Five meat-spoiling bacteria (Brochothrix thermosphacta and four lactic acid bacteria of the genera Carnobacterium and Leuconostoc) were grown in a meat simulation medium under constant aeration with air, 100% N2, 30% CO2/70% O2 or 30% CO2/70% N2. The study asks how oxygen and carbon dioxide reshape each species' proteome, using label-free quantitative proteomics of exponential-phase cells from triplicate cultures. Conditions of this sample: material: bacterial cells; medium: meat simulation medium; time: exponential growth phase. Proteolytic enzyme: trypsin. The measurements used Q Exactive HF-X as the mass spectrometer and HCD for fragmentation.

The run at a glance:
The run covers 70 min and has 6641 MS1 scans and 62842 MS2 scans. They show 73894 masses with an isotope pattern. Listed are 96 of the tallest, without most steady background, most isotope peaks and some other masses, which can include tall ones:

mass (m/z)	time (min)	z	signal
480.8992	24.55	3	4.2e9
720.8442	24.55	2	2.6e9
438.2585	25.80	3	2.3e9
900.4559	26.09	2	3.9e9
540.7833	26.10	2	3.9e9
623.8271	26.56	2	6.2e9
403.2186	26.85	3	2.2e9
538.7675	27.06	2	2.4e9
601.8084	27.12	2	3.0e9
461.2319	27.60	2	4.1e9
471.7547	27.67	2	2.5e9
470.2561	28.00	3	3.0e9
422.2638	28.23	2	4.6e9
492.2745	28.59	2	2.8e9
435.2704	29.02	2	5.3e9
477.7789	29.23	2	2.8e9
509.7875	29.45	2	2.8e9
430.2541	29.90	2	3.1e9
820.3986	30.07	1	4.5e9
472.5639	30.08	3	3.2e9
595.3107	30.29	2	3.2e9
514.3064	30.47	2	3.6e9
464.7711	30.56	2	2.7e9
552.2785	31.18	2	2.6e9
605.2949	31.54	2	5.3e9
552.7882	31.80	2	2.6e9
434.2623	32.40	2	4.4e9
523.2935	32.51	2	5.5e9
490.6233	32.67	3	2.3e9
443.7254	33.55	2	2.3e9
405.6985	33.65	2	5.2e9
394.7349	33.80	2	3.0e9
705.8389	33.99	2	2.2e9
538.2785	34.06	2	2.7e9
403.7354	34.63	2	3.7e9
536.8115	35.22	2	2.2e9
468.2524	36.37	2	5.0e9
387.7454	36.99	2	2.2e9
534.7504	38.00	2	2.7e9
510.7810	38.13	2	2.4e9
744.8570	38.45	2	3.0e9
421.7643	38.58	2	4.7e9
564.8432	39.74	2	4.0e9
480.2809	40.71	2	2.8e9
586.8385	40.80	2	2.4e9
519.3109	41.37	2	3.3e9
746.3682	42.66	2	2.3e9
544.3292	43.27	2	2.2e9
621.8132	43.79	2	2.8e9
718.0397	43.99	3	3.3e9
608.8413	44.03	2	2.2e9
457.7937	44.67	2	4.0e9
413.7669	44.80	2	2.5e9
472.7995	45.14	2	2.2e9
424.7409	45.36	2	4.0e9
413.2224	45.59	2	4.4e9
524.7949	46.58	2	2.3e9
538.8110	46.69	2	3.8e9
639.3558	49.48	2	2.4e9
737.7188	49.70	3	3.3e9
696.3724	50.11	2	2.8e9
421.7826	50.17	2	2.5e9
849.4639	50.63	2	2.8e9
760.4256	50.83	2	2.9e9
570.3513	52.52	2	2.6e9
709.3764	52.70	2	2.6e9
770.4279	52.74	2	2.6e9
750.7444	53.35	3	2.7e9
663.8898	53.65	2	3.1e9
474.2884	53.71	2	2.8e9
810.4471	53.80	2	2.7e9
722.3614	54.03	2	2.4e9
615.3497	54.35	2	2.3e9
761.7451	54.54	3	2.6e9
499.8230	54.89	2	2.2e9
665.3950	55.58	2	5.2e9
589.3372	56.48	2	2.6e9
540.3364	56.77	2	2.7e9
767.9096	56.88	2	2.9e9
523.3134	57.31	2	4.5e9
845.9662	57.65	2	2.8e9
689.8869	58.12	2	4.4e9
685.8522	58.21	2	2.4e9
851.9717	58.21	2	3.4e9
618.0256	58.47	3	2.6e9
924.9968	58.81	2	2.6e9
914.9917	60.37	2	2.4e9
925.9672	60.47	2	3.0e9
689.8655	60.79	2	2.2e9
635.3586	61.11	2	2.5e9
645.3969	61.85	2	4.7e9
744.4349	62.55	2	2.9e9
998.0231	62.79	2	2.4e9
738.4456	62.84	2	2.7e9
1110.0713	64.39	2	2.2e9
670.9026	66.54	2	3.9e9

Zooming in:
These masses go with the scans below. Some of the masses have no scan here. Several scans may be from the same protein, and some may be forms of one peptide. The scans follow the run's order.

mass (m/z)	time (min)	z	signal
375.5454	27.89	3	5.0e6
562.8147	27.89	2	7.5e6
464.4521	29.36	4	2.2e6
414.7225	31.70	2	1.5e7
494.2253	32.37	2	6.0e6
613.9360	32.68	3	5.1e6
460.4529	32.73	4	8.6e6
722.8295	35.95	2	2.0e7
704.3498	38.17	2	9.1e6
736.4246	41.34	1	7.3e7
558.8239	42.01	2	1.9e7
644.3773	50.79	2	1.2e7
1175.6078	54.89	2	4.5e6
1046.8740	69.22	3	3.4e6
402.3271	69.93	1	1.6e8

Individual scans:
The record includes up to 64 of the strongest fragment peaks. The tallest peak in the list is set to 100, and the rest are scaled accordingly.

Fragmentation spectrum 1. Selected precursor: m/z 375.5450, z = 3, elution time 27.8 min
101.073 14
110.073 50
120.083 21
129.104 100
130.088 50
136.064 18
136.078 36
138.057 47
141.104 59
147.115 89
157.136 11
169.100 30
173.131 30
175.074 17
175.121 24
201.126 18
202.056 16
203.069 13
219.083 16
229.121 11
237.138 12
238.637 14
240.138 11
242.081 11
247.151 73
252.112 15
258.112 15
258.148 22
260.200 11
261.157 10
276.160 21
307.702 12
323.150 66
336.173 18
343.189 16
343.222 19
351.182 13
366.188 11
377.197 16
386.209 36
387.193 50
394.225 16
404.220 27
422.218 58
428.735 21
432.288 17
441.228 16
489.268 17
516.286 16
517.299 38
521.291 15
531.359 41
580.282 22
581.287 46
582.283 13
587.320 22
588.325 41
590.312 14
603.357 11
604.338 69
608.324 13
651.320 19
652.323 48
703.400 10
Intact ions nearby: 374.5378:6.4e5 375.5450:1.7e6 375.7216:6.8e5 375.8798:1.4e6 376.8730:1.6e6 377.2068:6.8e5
Plausible peptides:
1. ANHVVSLQEK (near certain)
Labelled peaks:
y1-H2O: 129.104
y1: 147.115
y5: 604.338
b3: 323.150
b4: 422.218
y3-NH3: 387.193
immonium H: 110.073
y1-NH3: 130.088
y4: 517.299
y3-H2O: 386.209
y3: 404.220
y2-H2O: 258.148
y2: 276.160
a4: 394.225
b5: 521.291
immonium Q: 101.073
b6-H2O: 590.312
b6: 608.324
NHV internal: 351.182
y6: 703.400

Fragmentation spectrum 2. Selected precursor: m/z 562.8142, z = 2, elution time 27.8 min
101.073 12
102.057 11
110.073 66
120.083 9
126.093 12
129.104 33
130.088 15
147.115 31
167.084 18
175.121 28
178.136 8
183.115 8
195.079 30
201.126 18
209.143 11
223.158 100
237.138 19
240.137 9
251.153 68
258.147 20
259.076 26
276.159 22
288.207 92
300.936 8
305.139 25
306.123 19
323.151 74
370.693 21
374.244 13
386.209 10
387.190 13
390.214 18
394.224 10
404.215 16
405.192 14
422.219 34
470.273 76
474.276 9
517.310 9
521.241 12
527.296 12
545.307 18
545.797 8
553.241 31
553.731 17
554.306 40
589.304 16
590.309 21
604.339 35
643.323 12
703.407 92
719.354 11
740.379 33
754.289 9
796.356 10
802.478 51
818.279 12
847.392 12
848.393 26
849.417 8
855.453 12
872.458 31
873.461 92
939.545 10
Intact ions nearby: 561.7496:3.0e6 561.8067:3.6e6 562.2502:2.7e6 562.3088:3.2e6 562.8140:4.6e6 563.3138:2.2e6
The same neutral mass as scan 1, in a different charge state and at about the same time. The peaks in common include that scan's b3, b4, y1, y2, y3, y4, y5 and y6.
Plausible peptides:
1. ANHVVSLQEK (near certain)
Labelled peaks:
y6: 703.407
y8++: 470.273
b3: 323.151
immonium H: 110.073
y7: 802.478
precursor-NH3++: 554.306
y5: 604.339
b4: 422.219
y1-H2O: 129.104
y1: 147.115
b3-H2O: 305.139
y2: 276.159
b6-H2O: 590.309
y2-H2O: 258.147
b3-NH3: 306.123
y3: 404.215
y1-NH3: 130.088
b4-NH3: 405.192
y3-NH3: 387.190
immonium Q: 101.073
y9++: 527.296
immonium E: 102.057
y8: 939.545
y3-H2O: 386.209
a4: 394.224
y4: 517.310

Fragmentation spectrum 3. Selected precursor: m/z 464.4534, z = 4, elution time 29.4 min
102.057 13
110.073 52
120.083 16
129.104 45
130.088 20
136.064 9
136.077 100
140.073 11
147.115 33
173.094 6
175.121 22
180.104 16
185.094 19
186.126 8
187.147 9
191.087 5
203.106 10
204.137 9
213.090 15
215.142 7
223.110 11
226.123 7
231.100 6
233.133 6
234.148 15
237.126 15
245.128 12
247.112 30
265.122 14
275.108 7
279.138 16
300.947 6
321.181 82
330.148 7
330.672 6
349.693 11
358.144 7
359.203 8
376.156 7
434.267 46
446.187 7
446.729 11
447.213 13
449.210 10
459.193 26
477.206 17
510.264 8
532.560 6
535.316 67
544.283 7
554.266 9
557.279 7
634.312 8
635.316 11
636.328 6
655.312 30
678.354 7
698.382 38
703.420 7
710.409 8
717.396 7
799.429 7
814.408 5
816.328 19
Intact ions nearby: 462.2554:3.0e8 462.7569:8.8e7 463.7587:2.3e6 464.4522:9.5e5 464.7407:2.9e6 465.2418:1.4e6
Plausible peptides:
1. LM(ox)DENHSDYSHFSEK (very likely)
Labelled peaks:
immonium Y: 136.077
immonium H: 110.073
y1: 147.115
y1-NH3: 130.088
immonium F: 120.083
y7++: 449.210
y4: 510.264
b3: 376.156
b3-H2O: 358.144
y3-H2O++: 173.094
a2: 233.133

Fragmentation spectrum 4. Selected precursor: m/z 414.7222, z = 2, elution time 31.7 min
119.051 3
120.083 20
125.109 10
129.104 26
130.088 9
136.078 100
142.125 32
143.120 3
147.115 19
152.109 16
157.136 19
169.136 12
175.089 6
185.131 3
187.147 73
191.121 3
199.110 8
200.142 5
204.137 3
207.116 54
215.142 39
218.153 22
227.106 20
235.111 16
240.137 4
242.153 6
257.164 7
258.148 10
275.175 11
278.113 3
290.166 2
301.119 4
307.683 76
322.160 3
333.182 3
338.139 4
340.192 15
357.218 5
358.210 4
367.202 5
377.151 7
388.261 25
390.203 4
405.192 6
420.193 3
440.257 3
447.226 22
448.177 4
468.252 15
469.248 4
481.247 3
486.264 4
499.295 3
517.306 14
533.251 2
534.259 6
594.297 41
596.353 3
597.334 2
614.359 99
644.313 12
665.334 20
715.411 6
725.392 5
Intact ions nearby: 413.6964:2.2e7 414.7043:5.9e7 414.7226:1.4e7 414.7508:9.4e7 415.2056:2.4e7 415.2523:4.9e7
Plausible peptides:
1. AIYNYGK (near certain)
Labelled peaks:
immonium Y: 136.078
y1-H2O: 129.104
y1: 147.115
a2: 157.136
y5: 644.313
y1-NH3: 130.088
y3: 367.202
y4: 481.247
y2: 204.137
b2: 185.131

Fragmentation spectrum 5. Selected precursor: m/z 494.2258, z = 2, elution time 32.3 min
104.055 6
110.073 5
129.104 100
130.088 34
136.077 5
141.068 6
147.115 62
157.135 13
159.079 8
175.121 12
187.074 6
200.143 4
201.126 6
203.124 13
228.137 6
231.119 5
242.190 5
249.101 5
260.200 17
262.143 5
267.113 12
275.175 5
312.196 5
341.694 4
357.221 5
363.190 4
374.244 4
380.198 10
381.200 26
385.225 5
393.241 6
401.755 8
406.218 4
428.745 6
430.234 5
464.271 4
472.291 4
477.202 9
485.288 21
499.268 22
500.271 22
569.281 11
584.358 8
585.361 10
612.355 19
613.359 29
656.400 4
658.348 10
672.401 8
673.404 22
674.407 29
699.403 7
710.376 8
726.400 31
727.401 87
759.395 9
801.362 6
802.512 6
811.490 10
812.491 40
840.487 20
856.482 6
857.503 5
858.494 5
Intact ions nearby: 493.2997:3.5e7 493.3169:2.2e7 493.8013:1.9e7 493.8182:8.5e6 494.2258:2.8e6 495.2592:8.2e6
Plausible peptides:
1. GETMYMGAK (near certain)
Labelled peaks:
y1-H2O: 129.104
y1: 147.115
y1-NH3: 130.088
y5: 569.281
a2: 159.079
b2: 187.074
y2-NH3: 201.126
immonium M: 104.055
immonium Y: 136.077
y3: 275.175
y2-H2O: 200.143
y4: 406.218

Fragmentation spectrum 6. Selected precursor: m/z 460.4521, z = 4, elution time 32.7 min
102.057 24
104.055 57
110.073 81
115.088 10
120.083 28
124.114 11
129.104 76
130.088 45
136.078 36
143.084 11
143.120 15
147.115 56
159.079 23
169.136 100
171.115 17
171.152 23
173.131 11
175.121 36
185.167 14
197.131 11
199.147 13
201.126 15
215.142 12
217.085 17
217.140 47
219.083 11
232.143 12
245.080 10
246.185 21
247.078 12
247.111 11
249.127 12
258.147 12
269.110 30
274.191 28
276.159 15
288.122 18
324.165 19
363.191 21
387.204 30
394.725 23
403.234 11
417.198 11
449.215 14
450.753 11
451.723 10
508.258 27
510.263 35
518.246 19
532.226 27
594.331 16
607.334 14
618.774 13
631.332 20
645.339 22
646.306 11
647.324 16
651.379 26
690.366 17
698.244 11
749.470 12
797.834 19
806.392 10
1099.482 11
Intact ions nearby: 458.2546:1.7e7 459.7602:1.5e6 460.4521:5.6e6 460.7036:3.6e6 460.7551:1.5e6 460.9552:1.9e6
Relative to scan 3, the neutral mass is about 16.01 Da lighter. Shared peaks include scan 3's y1, y4 and y7++.
Plausible peptides:
1. LMDENHSDYSHFSEK (near certain)
Labelled peaks:
immonium H: 110.073
y1-H2O: 129.104
immonium M: 104.055
y1: 147.115
a2: 217.140
y1-NH3: 130.088
immonium Y: 136.078
y4: 510.263
immonium F: 120.083
y13+++: 532.226
immonium E: 102.057
y3: 363.191
y13++: 797.834
y5++: 324.165
y5: 647.324
y2: 276.159
y7++: 449.215
y10++: 618.774
y2-H2O: 258.147
y9: 1099.482

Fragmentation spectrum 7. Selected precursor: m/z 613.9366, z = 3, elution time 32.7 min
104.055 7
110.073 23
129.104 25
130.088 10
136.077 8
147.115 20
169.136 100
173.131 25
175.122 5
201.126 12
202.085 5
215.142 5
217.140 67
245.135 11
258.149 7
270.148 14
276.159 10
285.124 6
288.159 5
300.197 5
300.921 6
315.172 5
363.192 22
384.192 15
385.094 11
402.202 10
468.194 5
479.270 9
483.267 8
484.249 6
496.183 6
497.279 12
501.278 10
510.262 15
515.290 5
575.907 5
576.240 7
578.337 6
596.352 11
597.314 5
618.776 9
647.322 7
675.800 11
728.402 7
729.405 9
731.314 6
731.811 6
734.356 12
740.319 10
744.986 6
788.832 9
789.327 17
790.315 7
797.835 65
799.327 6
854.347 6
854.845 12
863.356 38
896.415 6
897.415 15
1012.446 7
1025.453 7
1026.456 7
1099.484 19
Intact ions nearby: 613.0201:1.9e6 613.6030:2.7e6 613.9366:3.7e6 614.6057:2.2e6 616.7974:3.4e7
Plausible peptides:
1. LMDENHSDYSHFSEK isolated at M+1 (near certain)
Labelled peaks:
a2: 217.140
y13++: 797.835
y14++: 863.356
y1-H2O: 129.104
immonium H: 110.073
y3: 363.192
y1: 147.115
y9: 1099.484
y13-NH3++: 789.327
y7: 897.415
y4: 510.262
y14-NH3++: 854.845
y6: 734.356
b2: 245.135
y11++: 675.800
y12++: 740.319
y2: 276.159
y1-NH3: 130.088
y13-H2O++: 788.832
y10++: 618.776
immonium Y: 136.077
y8: 1012.446
y5: 647.322
immonium M: 104.055
y14+++ 13C: 576.240
y2-H2O: 258.149
y12-NH3++: 731.811
y14-H2O++: 854.347
y12-H2O++: 731.314
DENH internal: 496.183
y14+++: 575.907

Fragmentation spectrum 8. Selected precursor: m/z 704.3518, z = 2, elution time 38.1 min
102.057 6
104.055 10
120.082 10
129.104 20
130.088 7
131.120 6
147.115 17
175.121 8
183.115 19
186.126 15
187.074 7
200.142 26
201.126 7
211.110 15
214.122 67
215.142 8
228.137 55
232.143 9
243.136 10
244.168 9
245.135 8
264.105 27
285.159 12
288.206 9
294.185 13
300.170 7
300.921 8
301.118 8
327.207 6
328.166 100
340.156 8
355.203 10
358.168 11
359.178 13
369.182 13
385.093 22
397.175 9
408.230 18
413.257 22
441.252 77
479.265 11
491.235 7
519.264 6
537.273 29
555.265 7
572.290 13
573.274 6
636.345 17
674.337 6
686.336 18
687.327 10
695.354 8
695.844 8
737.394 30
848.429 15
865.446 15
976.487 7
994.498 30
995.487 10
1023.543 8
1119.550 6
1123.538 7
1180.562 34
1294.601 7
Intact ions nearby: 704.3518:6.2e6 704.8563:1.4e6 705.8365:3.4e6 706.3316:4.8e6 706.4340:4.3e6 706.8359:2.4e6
Plausible peptides:
1. LNGEEQTVENFK (near certain)
Labelled peaks:
b2: 228.137
y10: 1180.562
y8: 994.498
y6: 737.394
y4: 537.273
a2: 200.142
y1-H2O: 129.104
y3: 408.230
y5: 636.345
y1: 147.115
b2-NH3: 211.110
y7: 865.446
y7-NH3: 848.429
y2: 294.185
b3: 285.159
immonium F: 120.082
b4-NH3: 397.175
NGE internal: 301.118
precursor-NH3++: 695.844
y1-NH3: 130.088
y8-H2O: 976.487
y9: 1123.538
y11: 1294.601
y4-H2O: 519.264
immonium E: 102.057

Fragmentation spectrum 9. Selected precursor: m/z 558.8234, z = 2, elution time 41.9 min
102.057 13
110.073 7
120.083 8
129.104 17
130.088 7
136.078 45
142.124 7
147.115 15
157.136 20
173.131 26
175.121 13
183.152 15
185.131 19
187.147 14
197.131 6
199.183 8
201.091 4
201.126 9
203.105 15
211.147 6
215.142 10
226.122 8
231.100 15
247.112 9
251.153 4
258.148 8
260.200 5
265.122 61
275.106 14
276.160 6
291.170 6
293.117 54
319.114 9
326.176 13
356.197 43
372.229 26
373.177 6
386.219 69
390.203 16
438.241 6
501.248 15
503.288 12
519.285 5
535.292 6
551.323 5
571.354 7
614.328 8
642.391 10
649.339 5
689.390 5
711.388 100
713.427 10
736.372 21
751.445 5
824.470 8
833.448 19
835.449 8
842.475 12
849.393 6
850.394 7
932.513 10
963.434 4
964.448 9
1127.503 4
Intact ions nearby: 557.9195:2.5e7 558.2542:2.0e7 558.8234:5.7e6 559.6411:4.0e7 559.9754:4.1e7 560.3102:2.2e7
Plausible peptides:
1. ALVGSGISGDIK (very likely)
Labelled peaks:
a2: 157.136
b2: 185.131
y9: 833.448
y1-H2O: 129.104
y1: 147.115
y10: 932.513
y1-NH3: 130.088
y5: 519.285
y2: 260.200
y7: 689.390
Another precursor seems to contribute: KLSELAAEVSNYPQK/3 at m/z 559.64, with y3 372.229, y4 535.292, b5 571.354, b6 642.391, y5 649.339, b7 713.427, y6 736.372, b8 842.475

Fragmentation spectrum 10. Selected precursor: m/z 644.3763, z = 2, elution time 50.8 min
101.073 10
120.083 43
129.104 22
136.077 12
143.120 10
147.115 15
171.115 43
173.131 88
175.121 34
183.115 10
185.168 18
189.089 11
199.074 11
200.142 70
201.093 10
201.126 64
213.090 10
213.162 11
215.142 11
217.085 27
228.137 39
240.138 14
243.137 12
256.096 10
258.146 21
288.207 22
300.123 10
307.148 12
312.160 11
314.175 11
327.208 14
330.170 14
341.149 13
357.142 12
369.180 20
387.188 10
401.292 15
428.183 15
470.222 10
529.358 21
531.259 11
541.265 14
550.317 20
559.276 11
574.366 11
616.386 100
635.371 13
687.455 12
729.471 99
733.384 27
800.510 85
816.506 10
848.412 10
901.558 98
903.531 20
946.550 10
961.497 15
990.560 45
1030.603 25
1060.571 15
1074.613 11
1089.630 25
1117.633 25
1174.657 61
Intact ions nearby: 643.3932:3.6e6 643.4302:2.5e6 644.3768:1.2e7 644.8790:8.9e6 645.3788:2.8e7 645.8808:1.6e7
Plausible peptides:
1. IGSETALSQIIR (near certain)
Labelled peaks:
y5: 616.386
y6: 729.471
y8: 901.558
LS-CO internal: 173.131
y7: 800.510
LS internal: 201.126
y11: 1174.657
b2: 171.115
y1: 175.121
SE internal: 217.085
y9: 1030.603
y10: 1117.633
y2: 288.207
b3: 258.146
y4: 529.358
b4-H2O: 369.180
y10-H2O++: 550.317
y3: 401.292
b6-H2O: 541.265
b3-H2O: 240.138
precursor-H2O++: 635.371
SE-H2O internal: 199.074
b6: 559.276
SE-CO internal: 189.089
b4: 387.188
LS-H2O internal: 183.115
immonium Q: 101.073
a2: 143.120

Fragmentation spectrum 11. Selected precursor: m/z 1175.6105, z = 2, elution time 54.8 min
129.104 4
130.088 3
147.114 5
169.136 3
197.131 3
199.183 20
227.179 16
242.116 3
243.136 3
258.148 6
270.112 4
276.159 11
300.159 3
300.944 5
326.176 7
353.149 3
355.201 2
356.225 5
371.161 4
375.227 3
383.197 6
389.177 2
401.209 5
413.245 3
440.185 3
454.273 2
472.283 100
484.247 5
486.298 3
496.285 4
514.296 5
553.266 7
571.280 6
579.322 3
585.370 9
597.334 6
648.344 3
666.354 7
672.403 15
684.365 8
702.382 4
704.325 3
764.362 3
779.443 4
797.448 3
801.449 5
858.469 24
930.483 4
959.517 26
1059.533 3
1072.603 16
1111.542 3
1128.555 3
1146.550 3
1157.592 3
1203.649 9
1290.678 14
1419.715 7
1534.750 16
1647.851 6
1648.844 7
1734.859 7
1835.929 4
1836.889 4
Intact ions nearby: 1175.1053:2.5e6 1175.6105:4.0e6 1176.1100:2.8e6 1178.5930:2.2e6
Plausible peptides:
1. IIEGTTSLDESMLTGESLPVEK isolated at M+1 (near certain)
Labelled peaks:
y4: 472.283
y9: 959.517
y8: 858.469
a2: 199.183
b2: 227.179
y10: 1072.603
y14: 1534.750
y6: 672.403
y12: 1290.678
y2: 276.159
y11: 1203.649
y5: 585.370
b7-H2O: 684.365
PVE internal: 326.176
y15 13C: 1648.844
y16: 1734.859
y13: 1419.715
y15: 1647.851
b6-H2O: 597.334
y2-H2O: 258.148
y1: 147.114
b5: 514.296
IEGT internal: 401.209
y7: 801.449
b3: 356.225
b9: 930.483
b5-H2O: 496.285
y17: 1835.929
y1-H2O: 129.104
b7: 702.382
PV internal: 197.131
b11-H2O: 1128.555
b10: 1059.533
a5: 486.298
b4: 413.245
y1-NH3: 130.088
IE internal: 243.136
y3: 375.227
b8-H2O: 797.448
IEG internal: 300.159
PV-CO internal: 169.136
y4-H2O: 454.273

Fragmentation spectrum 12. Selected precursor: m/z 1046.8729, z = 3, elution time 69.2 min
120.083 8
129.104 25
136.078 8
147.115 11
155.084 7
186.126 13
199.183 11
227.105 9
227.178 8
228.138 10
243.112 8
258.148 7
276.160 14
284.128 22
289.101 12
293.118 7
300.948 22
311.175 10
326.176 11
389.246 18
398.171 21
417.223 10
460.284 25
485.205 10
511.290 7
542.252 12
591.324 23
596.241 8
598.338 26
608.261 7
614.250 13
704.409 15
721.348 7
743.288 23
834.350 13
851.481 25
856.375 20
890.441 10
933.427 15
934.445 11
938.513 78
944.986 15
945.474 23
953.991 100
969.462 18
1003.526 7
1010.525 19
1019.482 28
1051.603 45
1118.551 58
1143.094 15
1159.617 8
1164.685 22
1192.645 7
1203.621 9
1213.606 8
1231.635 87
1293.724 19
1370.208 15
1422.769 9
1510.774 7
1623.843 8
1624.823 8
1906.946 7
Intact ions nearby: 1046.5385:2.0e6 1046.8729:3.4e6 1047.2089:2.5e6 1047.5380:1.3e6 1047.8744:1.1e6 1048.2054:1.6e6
Plausible peptides:
1. GKPEVTDYEVLPGENSEELLSFIMALEK isolated at M+1 (near certain)
Labelled peaks:
y17++: 953.991
b11: 1231.635
y8: 938.513
b10: 1118.551
y9: 1051.603
b9: 1019.482
y1-H2O: 129.104
y7: 851.481
y4: 460.284
y5: 591.324
y17-NH3++: 945.474
y10: 1164.685
PGE internal: 284.128
PGEN internal: 398.171
y11: 1293.724
y18++: 1010.525
y3: 389.246
y6: 704.409
y17-H2O++: 944.986
y2: 276.160
b2: 186.126
PGENSE internal: 614.250
PEVTD internal: 542.252
y1: 147.115
LL-CO internal: 199.183
PEV internal: 326.176
PGENS internal: 485.205
b8: 890.441
y12: 1422.769
PE internal: 227.105
LL internal: 227.178
immonium F: 120.083
immonium Y: 136.078
y14: 1623.843
PG internal: 155.084
b5: 511.290
y2-H2O: 258.148
y17: 1906.946
YE internal: 293.118

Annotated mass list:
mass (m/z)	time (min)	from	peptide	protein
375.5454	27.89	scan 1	ANHVVSLQEK	Copper-exporting P-type ATPase (A0AAW9K6Z7)
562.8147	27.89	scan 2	ANHVVSLQEK	Copper-exporting P-type ATPase (A0AAW9K6Z7)
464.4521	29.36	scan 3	LM(ox)DENHSDYSHFSEK	Copper-exporting P-type ATPase (A0AAW9K6Z7)
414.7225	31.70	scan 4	AIYNYGK	Copper-exporting P-type ATPase (A0AAW9K6Z7)
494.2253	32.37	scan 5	GETMYMGAK	Copper-exporting P-type ATPase (A0AAW9K6Z7)
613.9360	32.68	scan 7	LMDENHSDYSHFSEK isolated at M+1	Copper-exporting P-type ATPase (A0AAW9K6Z7)
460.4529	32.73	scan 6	LMDENHSDYSHFSEK	Copper-exporting P-type ATPase (A0AAW9K6Z7)
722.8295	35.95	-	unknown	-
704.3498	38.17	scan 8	LNGEEQTVENFK	Copper-exporting P-type ATPase (A0AAW9K6Z7)
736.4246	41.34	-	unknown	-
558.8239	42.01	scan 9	ALVGSGISGDIK	Copper-exporting P-type ATPase (A0AAW9K6Z7)
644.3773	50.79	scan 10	IGSETALSQIIR	Copper-exporting P-type ATPase (A0AAW9K6Z7)
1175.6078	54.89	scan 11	IIEGTTSLDESMLTGESLPVEK isolated at M+1	Copper-exporting P-type ATPase (A0AAW9K6Z7)
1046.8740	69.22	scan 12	GKPEVTDYEVLPGENSEELLSFIMALEK isolated at M+1	Copper-exporting P-type ATPase (A0AAW9K6Z7)
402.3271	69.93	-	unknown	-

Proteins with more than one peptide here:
- Scans 1, 2, 3, 4, 5, 6, 7, 8, 9, 10, 11 and 12: 9 peptides of Copper-exporting P-type ATPase (RAK27_10975, A0AAW9K6Z7). These scans cover residues 271-292, 316-327, 439-466, 475-481, 484-516, 518-532 and 615-624 of its 738 residues.